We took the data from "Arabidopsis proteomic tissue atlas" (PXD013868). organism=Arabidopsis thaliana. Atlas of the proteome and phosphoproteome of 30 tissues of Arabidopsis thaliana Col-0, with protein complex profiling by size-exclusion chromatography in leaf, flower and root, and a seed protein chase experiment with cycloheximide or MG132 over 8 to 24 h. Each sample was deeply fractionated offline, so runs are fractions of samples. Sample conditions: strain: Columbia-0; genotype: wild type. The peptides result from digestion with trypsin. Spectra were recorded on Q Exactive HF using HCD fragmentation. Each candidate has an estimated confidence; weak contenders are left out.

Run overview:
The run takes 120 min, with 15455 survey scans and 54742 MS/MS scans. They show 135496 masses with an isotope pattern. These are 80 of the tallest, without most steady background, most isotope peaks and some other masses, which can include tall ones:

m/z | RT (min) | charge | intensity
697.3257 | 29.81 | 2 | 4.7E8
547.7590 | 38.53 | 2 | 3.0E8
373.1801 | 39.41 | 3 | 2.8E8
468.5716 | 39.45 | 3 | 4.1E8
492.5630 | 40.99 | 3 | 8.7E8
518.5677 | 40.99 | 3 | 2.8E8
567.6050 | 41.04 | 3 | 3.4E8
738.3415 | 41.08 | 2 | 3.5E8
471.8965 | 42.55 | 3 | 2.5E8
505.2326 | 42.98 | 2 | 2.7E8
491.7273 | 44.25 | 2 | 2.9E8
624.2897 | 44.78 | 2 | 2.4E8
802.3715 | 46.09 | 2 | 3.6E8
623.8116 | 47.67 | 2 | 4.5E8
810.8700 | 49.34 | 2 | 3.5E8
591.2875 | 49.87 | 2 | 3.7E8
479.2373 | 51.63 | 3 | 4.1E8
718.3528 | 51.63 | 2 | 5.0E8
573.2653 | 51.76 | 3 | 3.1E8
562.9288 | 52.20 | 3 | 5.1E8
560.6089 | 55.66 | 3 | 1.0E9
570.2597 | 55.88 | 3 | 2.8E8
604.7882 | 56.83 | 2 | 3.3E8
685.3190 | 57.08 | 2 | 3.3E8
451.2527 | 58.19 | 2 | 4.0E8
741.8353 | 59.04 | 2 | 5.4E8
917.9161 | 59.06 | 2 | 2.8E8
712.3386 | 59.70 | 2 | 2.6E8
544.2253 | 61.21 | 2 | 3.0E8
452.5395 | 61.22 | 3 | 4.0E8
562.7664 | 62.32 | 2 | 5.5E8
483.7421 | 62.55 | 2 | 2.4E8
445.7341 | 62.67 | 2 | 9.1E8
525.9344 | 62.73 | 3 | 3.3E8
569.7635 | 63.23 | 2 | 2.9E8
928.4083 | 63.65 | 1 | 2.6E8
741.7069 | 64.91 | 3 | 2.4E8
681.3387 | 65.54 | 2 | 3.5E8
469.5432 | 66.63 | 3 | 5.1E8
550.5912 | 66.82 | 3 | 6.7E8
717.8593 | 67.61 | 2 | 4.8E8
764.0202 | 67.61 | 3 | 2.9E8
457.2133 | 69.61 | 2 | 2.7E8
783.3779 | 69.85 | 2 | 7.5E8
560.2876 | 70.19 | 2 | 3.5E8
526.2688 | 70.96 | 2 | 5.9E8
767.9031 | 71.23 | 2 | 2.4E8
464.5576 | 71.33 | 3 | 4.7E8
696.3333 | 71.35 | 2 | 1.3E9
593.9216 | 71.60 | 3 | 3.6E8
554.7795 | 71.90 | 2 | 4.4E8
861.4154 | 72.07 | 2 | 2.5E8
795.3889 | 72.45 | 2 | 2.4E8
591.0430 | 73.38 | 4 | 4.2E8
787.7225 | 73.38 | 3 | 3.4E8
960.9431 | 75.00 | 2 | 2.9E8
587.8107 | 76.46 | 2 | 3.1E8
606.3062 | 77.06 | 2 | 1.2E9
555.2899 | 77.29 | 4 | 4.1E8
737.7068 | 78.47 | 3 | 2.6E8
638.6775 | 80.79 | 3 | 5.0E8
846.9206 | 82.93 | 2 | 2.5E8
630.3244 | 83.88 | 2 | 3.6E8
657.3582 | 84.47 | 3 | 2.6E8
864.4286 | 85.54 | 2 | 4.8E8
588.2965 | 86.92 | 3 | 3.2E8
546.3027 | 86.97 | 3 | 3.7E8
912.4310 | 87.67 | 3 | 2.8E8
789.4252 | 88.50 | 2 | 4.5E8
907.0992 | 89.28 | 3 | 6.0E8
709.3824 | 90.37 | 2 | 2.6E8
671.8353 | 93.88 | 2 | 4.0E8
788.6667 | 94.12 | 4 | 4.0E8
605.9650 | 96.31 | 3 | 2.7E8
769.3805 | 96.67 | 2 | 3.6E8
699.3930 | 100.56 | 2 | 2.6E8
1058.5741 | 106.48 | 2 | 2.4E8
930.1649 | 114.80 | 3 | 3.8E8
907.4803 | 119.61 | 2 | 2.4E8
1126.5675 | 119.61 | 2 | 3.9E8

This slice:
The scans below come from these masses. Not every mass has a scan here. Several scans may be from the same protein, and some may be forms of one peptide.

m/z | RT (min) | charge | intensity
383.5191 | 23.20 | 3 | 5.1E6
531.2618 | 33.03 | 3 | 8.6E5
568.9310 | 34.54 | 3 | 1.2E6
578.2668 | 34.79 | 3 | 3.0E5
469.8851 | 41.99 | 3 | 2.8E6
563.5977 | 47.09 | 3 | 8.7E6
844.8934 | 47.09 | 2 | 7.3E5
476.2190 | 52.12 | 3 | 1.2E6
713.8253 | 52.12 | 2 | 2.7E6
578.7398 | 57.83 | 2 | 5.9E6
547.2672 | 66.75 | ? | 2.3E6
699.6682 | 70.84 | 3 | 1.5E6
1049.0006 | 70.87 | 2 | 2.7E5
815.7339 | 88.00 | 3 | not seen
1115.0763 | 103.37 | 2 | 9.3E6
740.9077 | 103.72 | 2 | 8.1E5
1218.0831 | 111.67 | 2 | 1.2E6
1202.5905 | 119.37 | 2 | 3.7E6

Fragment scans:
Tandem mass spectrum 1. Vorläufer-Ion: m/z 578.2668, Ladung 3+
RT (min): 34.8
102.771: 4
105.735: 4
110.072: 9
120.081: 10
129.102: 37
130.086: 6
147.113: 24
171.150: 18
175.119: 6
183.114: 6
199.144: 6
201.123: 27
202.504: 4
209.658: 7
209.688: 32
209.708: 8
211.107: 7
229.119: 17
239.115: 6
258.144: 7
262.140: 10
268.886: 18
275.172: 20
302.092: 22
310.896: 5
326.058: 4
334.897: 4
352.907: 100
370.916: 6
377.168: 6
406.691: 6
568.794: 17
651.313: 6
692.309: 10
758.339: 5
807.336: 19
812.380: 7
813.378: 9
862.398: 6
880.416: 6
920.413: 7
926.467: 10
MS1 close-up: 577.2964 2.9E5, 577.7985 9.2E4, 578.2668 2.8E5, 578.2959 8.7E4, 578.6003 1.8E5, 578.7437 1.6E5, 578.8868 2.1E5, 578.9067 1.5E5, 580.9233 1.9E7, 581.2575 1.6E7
Interpreted peaks: 147.113 y1 | 262.140 y2 | 377.168 y3 | 692.309 y6 | 807.336 y7 | 920.413 y8 | 199.144 b2 | 406.691 b7++ | 129.102 y1-H2O | 130.086 y1-NH3 | 171.150 a2 | 110.072 H immonium
Peptide matches:
- VVTHNNM[Oxidation]LDSEVDDK selected as M+1: confident
From: WRKY transcription factor 1 (WRKY1, Q9SI37)

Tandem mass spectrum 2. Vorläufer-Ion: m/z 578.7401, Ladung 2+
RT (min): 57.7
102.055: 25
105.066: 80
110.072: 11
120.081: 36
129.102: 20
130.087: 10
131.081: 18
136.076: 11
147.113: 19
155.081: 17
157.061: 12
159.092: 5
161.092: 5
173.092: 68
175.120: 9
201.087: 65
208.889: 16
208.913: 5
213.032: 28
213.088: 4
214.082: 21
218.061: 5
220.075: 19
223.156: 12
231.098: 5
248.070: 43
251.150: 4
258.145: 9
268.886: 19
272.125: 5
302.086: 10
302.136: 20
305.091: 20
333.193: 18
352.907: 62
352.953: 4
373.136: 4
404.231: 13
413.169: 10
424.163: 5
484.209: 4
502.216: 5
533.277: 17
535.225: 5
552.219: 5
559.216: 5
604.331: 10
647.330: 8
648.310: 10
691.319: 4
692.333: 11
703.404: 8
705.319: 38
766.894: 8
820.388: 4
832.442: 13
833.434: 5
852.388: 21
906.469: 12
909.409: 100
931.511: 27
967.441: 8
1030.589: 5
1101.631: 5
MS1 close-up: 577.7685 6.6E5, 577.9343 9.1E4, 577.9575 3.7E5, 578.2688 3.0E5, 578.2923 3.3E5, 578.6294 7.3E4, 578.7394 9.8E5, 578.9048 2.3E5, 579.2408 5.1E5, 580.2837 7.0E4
Interpreted peaks: 147.113 y1 | 333.193 y2 | 404.231 y3 | 533.277 y4 | 705.319 y6 | 852.388 y7 | 909.409 y8 | 535.225 y9++ | 248.070 b2 | 305.091 b3 | 129.102 y1-H2O | 130.087 y1-NH3 | 220.075 a2 | 373.136 int(GDEA) | 102.055 E immonium | 120.081 F immonium | 159.092 W immonium
Peptide matches:
- SC[Carbamidomethyl]GFGDEAWK: confident
From: Probable helicase MAGATAMA 3 (MAA3, B6SFA4)

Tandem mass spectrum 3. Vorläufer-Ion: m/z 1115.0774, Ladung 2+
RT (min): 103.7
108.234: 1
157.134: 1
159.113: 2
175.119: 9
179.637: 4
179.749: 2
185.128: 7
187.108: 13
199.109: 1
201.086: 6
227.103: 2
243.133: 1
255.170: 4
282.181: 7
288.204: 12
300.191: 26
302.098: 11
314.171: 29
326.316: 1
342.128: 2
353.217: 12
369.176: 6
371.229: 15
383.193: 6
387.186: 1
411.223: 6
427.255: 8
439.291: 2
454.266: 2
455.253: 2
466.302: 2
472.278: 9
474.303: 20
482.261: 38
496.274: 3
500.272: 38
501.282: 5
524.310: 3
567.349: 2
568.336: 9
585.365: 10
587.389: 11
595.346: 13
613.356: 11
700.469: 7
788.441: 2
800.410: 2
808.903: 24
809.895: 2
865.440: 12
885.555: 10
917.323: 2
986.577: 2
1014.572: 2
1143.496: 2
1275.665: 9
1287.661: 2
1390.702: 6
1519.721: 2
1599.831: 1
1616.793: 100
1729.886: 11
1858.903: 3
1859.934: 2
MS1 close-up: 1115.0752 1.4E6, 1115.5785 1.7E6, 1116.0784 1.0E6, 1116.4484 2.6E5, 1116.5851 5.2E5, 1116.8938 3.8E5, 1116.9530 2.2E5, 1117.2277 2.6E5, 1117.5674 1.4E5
Interpreted peaks: 175.119 y1 | 288.204 y2 | 474.303 y4 | 587.389 y5 | 700.469 y6 | 885.555 y8 | 1275.665 y11 | 1390.702 y12 | 1616.793 y14 | 808.903 y14++ | 1729.886 y15 | 865.440 y15++ | 1858.903 y16 | 187.108 b2 | 300.191 b3 | 371.229 b4 | 500.272 b5 | 613.356 b6 | 282.181 b3-H2O | 353.217 b4-H2O | 482.261 b5-H2O | 595.346 b6-H2O | 159.113 a2 | 472.278 a5 | 157.134 int(LA-CO) | 185.128 int(LA) | 199.109 int(PE-CO) | 201.086 int(AE) | 227.103 int(PE) | 243.133 int(EL) | 314.171 int(LAE) | 342.128 int(PED) | 411.223 int(AELP) | 427.255 int(LAEL)
Peptide matches:
- SVLAELPEDC[Carbamidomethyl]TEGQIISVLR: confident
From: Bifunctional protein FolD 1, mitochondrial (FOLD1, A2RVV7)

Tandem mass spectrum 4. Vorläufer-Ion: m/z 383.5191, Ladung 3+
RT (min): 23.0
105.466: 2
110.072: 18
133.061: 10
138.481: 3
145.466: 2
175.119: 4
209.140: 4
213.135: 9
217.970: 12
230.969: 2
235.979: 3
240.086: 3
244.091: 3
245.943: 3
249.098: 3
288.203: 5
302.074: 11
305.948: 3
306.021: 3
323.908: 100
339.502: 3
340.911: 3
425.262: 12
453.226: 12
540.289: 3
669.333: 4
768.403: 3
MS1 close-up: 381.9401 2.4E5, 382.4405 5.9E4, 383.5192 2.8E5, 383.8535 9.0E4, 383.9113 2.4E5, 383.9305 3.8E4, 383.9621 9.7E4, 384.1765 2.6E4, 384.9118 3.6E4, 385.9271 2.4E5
Interpreted peaks: 175.119 y1 | 288.203 y2 | 425.262 y3 | 213.135 y3++ | 540.289 y4 | 669.333 y5 | 768.403 y6 | 244.091 b2 | 110.072 H immonium
Peptide matches:
- DQHVEDHLR: confident
From: WRKY transcription factor 1 (WRKY1, Q9SI37)

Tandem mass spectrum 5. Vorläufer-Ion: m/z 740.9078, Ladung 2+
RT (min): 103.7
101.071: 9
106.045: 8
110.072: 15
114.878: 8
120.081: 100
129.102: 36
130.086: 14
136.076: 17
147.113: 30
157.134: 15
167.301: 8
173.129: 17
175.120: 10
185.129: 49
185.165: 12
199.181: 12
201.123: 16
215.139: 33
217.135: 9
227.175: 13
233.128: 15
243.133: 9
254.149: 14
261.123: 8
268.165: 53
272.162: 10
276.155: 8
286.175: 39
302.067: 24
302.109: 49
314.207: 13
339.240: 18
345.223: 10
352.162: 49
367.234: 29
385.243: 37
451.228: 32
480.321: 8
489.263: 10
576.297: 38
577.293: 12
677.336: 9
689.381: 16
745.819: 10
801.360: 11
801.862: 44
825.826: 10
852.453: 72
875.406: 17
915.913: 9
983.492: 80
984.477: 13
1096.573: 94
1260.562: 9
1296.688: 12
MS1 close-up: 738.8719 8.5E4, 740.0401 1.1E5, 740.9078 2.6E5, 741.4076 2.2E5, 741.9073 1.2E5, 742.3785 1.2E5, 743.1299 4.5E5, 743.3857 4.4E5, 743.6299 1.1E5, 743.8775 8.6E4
Interpreted peaks: 147.113 y1 | 276.155 y2 | 489.263 y4 | 576.297 y5 | 689.381 y6 | 852.453 y7 | 983.492 y8 | 1096.573 y9 | 1296.688 y11 | 185.129 b2 | 286.175 b3 | 385.243 b4 | 129.102 y1-H2O | 130.086 y1-NH3 | 268.165 b3-H2O | 367.234 b4-H2O | 480.321 b5-H2O | 157.134 a2 | 173.129 int(TV-CO) | 201.123 int(TV) | 254.149 int(ATV-H2O) | 272.162 int(ATV) | 314.207 int(TVL) | 136.076 Y immonium
Peptide matches:
- IATVLMYLSNVEK: confident
From: Probable prolyl 4-hydroxylase 7 (P4H7, Q8L970)

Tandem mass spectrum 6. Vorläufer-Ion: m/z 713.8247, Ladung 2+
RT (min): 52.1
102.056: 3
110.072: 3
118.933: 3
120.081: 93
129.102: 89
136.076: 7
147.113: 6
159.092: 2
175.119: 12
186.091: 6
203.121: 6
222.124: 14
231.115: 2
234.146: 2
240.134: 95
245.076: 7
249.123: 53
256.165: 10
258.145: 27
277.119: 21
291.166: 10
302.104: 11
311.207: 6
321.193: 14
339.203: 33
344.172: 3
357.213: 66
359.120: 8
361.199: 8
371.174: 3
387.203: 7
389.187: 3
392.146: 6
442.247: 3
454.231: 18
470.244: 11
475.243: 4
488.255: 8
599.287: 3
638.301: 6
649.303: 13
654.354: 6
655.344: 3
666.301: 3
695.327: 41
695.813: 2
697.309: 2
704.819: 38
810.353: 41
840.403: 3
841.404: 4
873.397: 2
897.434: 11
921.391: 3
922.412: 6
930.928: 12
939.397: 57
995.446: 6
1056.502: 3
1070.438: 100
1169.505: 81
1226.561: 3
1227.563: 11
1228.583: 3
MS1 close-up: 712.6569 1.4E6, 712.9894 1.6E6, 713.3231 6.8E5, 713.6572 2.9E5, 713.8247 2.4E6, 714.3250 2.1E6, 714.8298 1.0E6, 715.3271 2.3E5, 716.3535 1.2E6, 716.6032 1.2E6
Interpreted peaks: 175.119 y1 | 361.199 y2 | 475.243 y3 | 638.301 y4 | 695.327 y5 | 810.353 y6 | 939.397 y7 | 1070.438 y8 | 1169.505 y9 | 649.303 y10++ | 258.145 b2 | 357.213 b3 | 488.255 b4 | 344.172 y2-NH3 | 921.391 y7-H2O | 240.134 b2-H2O | 339.203 b3-H2O | 470.244 b4-H2O | 599.287 b5-H2O | 102.056 a1 | 704.819 p-H2O++ | 203.121 int(VM-CO) | 231.115 int(VM) | 245.076 int(ED) | 136.076 Y immonium | 159.092 W immonium
Peptide matches:
- EKVMEDGYNWR: confident
From: WRKY transcription factor 1 (WRKY1, Q9SI37)

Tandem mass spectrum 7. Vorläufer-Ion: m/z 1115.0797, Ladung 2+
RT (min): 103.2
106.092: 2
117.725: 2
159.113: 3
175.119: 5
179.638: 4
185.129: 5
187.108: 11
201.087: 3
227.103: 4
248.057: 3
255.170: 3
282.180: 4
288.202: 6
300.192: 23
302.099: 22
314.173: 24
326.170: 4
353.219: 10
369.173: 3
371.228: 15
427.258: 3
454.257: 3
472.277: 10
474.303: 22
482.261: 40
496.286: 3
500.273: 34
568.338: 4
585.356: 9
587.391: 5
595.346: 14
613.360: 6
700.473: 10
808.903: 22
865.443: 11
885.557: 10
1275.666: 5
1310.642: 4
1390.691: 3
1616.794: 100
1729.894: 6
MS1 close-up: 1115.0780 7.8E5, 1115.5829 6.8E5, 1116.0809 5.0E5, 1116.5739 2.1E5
Same precursor as scan 3. Shared peaks include scan 3's y6, y8, y11, y12, y14, y14++, y15 and y15++.
Interpreted peaks: 175.119 y1 | 288.202 y2 | 474.303 y4 | 587.391 y5 | 700.473 y6 | 885.557 y8 | 1275.666 y11 | 1390.691 y12 | 1616.794 y14 | 808.903 y14++ | 1729.894 y15 | 865.443 y15++ | 187.108 b2 | 300.192 b3 | 371.228 b4 | 500.273 b5 | 613.360 b6 | 282.180 b3-H2O | 353.219 b4-H2O | 482.261 b5-H2O | 595.346 b6-H2O | 159.113 a2 | 472.277 a5 | 185.129 int(LA) | 201.087 int(AE) | 227.103 int(PE) | 314.173 int(LAE) | 427.258 int(LAEL)
Peptide matches:
- SVLAELPEDC[Carbamidomethyl]TEGQIISVLR: confident
From: Bifunctional protein FolD 1, mitochondrial (FOLD1, A2RVV7)

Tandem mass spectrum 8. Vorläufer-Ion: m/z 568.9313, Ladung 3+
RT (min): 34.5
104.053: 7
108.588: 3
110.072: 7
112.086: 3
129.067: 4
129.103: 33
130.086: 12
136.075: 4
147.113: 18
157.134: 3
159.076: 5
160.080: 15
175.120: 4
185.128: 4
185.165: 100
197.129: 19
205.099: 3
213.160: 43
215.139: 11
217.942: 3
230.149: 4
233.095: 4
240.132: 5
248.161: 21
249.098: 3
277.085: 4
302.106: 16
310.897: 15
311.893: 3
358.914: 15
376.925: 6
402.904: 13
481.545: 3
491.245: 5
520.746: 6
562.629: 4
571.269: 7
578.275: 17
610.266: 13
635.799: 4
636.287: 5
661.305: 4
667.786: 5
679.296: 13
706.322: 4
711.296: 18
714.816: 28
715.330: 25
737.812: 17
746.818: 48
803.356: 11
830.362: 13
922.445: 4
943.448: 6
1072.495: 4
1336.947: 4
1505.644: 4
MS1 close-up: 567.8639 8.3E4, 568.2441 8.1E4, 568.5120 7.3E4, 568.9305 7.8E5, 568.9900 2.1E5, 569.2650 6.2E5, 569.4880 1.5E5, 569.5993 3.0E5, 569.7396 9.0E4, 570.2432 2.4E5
Interpreted peaks: 147.113 y1 | 248.161 y2 | 491.245 y4 | 578.275 y5 | 715.330 y6 | 830.362 y7 | 943.448 y8 | 1072.495 y9 | 610.266 y10++ | 667.786 y11++ | 711.296 y12++ | 746.818 y13++ | 803.356 y14++ | 213.160 b2 | 129.103 y1-H2O | 130.086 y1-NH3 | 230.149 y2-H2O | 679.296 y12-CH4SO++ | 714.816 y13-CH4SO++ | 737.812 y13-H2O++ | 185.165 a2 | 157.134 int(LA-CO) | 159.076 int(AS) | 185.128 int(LA) | 277.085 int(M[Oxidation]E) | 104.053 M immonium | 110.072 H immonium
Peptide matches:
- VLASDM[Oxidation]ELDHSNETK: confident
From: WRKY transcription factor 1 (WRKY1, Q9SI37)

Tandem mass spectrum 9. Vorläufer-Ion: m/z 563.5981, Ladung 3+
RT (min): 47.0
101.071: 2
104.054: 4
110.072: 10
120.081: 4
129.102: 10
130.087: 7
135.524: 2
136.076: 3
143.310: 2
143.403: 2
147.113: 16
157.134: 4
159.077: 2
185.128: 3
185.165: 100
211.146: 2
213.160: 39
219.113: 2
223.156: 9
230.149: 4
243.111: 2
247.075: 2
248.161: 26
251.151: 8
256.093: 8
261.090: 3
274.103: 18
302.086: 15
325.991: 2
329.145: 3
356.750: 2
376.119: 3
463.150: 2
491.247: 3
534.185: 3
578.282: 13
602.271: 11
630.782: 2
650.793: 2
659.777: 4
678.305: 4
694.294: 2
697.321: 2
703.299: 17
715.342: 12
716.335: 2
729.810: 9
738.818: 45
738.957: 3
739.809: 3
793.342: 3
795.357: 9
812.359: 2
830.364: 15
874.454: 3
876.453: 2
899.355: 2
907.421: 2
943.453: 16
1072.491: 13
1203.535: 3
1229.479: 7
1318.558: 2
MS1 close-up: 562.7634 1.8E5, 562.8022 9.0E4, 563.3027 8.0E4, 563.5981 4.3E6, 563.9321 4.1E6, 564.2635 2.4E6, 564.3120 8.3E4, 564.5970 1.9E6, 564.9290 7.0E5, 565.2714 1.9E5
Compared with scan 8, this peptide measures about 16.00 Da lighter. Recurring here: scan 8's y1, y2, y4, y5, y6, y7, y8 and y9. Shifted by that mass, divided by the ion's charge: scan 8's y10++ to 602.271, y11++ to 659.777, y12++ to 703.299, y13++ to 738.818, y14++ to 795.357.
Interpreted peaks: 147.113 y1 | 248.161 y2 | 491.247 y4 | 578.282 y5 | 715.342 y6 | 830.364 y7 | 943.453 y8 | 1072.491 y9 | 1203.535 y10 | 602.271 y10++ | 1318.558 y11 | 659.777 y11++ | 703.299 y12++ | 738.818 y13++ | 795.357 y14++ | 213.160 b2 | 129.102 y1-H2O | 130.087 y1-NH3 | 230.149 y2-H2O | 697.321 y6-H2O | 812.359 y7-H2O | 694.294 y12-H2O++ | 729.810 y13-H2O++ | 185.165 a2 | 157.134 int(LA-CO) | 159.077 int(AS) | 185.128 int(LA) | 247.075 int(DM) | 256.093 int(ASD-H2O) | 261.090 int(ME) | 274.103 int(ASD) | 376.119 int(DME) | 463.150 int(SDME) | 104.054 M immonium | 110.072 H immonium
Peptide matches:
- VLASDMELDHSNETK: confident
From: WRKY transcription factor 1 (WRKY1, Q9SI37)

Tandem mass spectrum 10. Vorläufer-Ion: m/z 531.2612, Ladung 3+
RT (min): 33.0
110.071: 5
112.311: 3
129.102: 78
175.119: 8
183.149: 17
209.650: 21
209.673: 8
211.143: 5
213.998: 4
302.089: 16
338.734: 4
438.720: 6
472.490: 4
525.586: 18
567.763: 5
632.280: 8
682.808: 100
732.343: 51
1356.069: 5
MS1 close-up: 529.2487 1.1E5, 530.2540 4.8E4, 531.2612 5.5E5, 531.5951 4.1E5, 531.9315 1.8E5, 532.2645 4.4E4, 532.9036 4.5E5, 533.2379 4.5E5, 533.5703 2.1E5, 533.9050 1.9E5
Interpreted peaks: 175.119 y1 | 438.720 y6++ | 567.763 y8++ | 632.280 y9++ | 682.808 y10++ | 732.343 y11++ | 211.143 b2-NH3 | 525.586 p-NH3+++
Peptide matches:
- KVTEEEEETWRR: confident
From: F-box protein At3g58530 (At3g58530, Q8LB33)

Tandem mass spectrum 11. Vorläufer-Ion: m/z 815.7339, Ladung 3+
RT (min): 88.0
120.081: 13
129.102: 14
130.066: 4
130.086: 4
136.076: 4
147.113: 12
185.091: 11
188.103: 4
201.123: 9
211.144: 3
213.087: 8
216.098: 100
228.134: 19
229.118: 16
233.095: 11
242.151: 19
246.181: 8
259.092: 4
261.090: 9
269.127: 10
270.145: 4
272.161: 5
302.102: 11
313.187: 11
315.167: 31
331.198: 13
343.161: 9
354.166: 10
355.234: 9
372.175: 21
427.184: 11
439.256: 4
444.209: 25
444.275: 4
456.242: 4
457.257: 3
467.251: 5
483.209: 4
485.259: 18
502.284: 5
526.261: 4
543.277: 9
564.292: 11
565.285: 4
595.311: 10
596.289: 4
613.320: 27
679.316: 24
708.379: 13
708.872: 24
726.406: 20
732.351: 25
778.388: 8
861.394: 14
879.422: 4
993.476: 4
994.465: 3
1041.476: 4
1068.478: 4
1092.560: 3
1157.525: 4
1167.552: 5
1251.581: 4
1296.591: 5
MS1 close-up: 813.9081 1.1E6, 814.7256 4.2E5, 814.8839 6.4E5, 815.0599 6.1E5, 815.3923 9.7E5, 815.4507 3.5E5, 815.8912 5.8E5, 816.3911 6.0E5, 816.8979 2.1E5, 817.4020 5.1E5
Interpreted peaks: 564.292 y5 | 679.316 y6 | 778.388 y7 | 879.422 y8 | 993.476 y9 | 261.090 b2 | 233.095 a2 | 120.081 F immonium
Peptide matches:
- EMFGTEAEKVVDINTVDGFQGR selected as M+3: fairly confident
From: Probable helicase MAGATAMA 3 (MAA3, B6SFA4)

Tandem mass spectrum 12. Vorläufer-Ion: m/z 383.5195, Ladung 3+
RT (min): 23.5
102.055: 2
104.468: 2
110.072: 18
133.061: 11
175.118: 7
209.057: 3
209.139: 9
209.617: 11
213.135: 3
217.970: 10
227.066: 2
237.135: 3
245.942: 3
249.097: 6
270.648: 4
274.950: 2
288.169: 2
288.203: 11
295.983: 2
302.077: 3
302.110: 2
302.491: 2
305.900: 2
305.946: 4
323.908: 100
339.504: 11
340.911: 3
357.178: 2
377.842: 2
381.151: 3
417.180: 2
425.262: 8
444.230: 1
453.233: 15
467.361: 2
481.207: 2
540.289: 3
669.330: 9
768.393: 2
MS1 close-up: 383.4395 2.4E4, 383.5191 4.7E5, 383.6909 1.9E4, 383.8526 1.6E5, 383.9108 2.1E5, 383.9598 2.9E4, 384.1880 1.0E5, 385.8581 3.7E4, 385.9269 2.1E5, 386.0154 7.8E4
Same precursor as scan 4. Shared peaks include scan 4's y1, y2, y3, y3++, y4, y5 and y6.
Interpreted peaks: 175.118 y1 | 288.203 y2 | 425.262 y3 | 213.135 y3++ | 540.289 y4 | 270.648 y4++ | 669.330 y5 | 768.393 y6 | 453.233 y7++ | 302.491 y7+++ | 381.151 b3 | 444.230 y7-H2O++ | 227.066 b2-NH3 | 377.842 p-NH3+++ | 481.207 int(HVED) | 102.055 E immonium | 110.072 H immonium
Peptide matches:
- DQHVEDHLR: confident
From: WRKY transcription factor 1 (WRKY1, Q9SI37)

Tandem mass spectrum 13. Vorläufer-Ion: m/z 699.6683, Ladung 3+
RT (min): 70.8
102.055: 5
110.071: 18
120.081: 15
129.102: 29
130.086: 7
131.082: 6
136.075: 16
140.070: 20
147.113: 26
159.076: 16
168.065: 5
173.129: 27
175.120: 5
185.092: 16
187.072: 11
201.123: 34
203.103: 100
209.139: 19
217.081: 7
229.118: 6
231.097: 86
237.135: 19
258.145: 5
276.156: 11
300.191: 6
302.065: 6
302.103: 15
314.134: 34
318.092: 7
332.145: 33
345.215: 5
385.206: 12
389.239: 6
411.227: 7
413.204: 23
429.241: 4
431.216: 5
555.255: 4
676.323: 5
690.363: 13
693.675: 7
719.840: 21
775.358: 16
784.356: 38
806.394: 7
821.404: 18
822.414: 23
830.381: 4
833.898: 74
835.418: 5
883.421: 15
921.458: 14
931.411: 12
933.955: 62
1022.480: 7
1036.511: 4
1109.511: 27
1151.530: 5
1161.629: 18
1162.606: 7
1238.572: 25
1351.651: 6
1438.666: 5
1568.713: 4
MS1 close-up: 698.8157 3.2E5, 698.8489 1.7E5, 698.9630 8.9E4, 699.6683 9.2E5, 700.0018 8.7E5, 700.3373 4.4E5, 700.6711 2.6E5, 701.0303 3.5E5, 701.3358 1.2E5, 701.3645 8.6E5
Interpreted peaks: 147.113 y1 | 276.156 y2 | 389.239 y3 | 1022.480 y8 | 1109.511 y9 | 555.255 y9++ | 1238.572 y10 | 1351.651 y11 | 676.323 y11++ | 1438.666 y12 | 719.840 y12++ | 784.356 y13++ | 833.898 y14++ | 883.421 y15++ | 933.955 y16++ | 231.097 b2 | 332.145 b3 | 431.216 b4 | 129.102 y1-H2O | 130.086 y1-NH3 | 258.145 y2-H2O | 775.358 y13-H2O++ | 314.134 b3-H2O | 413.204 b4-H2O | 203.103 a2 | 173.129 int(TV-CO) | 201.123 int(TV) | 217.081 int(ES) | 229.118 int(VE) | 300.191 int(TVV) | 102.055 E immonium
Peptide matches:
- TETVVESLESTDC[Carbamidomethyl]KELEK: confident
From: WRKY transcription factor 1 (WRKY1, Q9SI37)

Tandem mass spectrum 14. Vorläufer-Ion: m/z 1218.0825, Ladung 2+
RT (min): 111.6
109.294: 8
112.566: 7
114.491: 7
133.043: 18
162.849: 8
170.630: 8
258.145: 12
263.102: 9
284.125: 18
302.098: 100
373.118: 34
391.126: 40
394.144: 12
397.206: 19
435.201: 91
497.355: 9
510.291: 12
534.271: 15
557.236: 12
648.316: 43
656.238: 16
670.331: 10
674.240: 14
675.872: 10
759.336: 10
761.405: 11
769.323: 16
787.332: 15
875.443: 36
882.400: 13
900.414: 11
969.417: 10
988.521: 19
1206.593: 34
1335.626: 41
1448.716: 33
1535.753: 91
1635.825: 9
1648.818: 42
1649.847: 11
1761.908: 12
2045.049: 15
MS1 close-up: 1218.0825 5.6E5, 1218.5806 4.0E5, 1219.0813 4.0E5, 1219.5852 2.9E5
Interpreted peaks: 435.201 y3 | 534.271 y4 | 648.316 y5 | 761.405 y6 | 875.443 y7 | 988.521 y8 | 1206.593 y9 | 1335.626 y10 | 1448.716 y11 | 1535.753 y12 | 1648.818 y13 | 1761.908 y14 | 2045.049 y17 | 391.126 b3 | 674.240 b6 | 787.332 b7 | 900.414 b8 | 258.145 y2-NH3 | 373.118 b3-H2O | 656.238 b6-H2O | 769.323 b7-H2O | 882.400 b8-H2O | 969.417 b9-H2O | 759.336 a7 | 284.125 int(PDA) | 397.206 int(PDAL) | 510.291 int(PDALL) | 133.043 C(cam) immonium
Peptide matches:
- TEC[Carbamidomethyl]PDALLSLEW[Dioxidation]LNLNVC[Carbamidomethyl]QK: fairly confident
From: F-box protein At3g58530 (At3g58530, Q8LB33)

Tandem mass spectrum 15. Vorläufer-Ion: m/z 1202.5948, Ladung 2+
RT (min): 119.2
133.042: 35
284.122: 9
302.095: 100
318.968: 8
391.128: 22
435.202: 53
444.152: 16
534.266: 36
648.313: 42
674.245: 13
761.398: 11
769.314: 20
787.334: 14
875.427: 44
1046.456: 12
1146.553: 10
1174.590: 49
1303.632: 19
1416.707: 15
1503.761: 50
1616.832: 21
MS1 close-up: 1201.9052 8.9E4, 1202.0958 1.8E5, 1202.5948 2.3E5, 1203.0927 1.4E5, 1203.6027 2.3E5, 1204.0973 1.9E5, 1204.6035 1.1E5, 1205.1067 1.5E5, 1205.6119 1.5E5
Interpreted peaks: 435.202 y3 | 534.266 y4 | 648.313 y5 | 761.398 y6 | 875.427 y7 | 1174.590 y9 | 1303.632 y10 | 1416.707 y11 | 1503.761 y12 | 1616.832 y13 | 391.128 b3 | 674.245 b6 | 787.334 b7 | 769.314 b7-H2O | 284.122 int(PDA) | 444.152 int(C[Carbamidomethyl]PDA) | 133.042 C(cam) immonium
Peptide matches:
- TEC[Carbamidomethyl]PDALLSLEWLNLNVC[Carbamidomethyl]QK selected as M+1: confident
From: F-box protein At3g58530 (At3g58530, Q8LB33)

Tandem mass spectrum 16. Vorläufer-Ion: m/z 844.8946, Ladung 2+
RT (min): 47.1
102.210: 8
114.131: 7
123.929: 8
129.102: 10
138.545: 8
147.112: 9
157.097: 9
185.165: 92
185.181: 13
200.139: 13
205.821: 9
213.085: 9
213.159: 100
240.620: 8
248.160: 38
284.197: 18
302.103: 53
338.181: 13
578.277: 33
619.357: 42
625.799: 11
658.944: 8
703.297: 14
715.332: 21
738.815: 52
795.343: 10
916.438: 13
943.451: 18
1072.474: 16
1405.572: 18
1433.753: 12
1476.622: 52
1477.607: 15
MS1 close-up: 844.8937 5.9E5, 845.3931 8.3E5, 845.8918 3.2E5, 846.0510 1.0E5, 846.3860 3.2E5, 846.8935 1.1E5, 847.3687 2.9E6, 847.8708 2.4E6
Same neutral mass as scan 9, at another charge and at about the same time. The peaks in common include that scan's b2, y1, y2, y5, y6, y8, y12++ and y13++.
Interpreted peaks: 147.112 y1 | 248.160 y2 | 578.277 y5 | 715.332 y6 | 943.451 y8 | 703.297 y12++ | 1476.622 y13 | 738.815 y13++ | 213.159 b2 | 284.197 b3 | 129.102 y1-H2O | 185.165 a2
Peptide matches:
- VLASDMELDHSNETK: confident
From: WRKY transcription factor 1 (WRKY1, Q9SI37)

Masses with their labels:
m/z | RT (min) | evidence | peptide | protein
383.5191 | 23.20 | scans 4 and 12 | DQHVEDHLR | WRKY1
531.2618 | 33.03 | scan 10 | KVTEEEEETWRR | At3g58530
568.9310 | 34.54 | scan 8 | VLASDM[Oxidation]ELDHSNETK | WRKY1
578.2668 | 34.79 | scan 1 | VVTHNNM[Oxidation]LDSEVDDK selected as M+1 | WRKY1
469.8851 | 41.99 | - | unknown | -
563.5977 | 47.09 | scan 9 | VLASDMELDHSNETK | WRKY1
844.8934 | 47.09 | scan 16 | VLASDMELDHSNETK | WRKY1
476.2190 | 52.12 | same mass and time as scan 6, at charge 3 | EKVMEDGYNWR | WRKY1
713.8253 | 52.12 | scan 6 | EKVMEDGYNWR | WRKY1
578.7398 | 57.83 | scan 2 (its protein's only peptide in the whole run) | SC[Carbamidomethyl]GFGDEAWK | MAA3 (rests on one peptide)
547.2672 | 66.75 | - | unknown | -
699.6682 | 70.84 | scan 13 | TETVVESLESTDC[Carbamidomethyl]KELEK | WRKY1
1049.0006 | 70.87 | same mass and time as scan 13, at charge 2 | TETVVESLESTDC[Carbamidomethyl]KELEK | WRKY1
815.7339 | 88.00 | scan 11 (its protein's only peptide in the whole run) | EMFGTEAEKVVDINTVDGFQGR selected as M+3 | MAA3 (rests on one peptide)
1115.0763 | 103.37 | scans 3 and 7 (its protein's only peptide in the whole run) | SVLAELPEDC[Carbamidomethyl]TEGQIISVLR | FOLD1 (rests on one peptide)
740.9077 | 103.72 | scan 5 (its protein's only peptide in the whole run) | IATVLMYLSNVEK | P4H7 (rests on one peptide)
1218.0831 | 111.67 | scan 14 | TEC[Carbamidomethyl]PDALLSLEW[Dioxidation]LNLNVC[Carbamidomethyl]QK | At3g58530
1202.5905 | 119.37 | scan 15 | TEC[Carbamidomethyl]PDALLSLEWLNLNVC[Carbamidomethyl]QK selected as M+1 | At3g58530

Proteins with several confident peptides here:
- Scans 1, 4, 6, 8, 9, 12, 13 and 16: 5 peptides of WRKY transcription factor 1 (WRKY1, Q9SI37). These scans cover residues 7-21, 43-60, 107-117, 370-384 and 403-411 of its 487 residues.
- Scans 2 and 11: 2 peptides of Probable helicase MAGATAMA 3 (MAA3, B6SFA4). These scans cover residues 236-245 and 666-687 of its 818 residues.
- Scans 10, 14 and 15: 2 peptides of F-box protein At3g58530 (At3g58530, Q8LB33). These scans cover residues 5-16 and 104-123 of its 353 residues.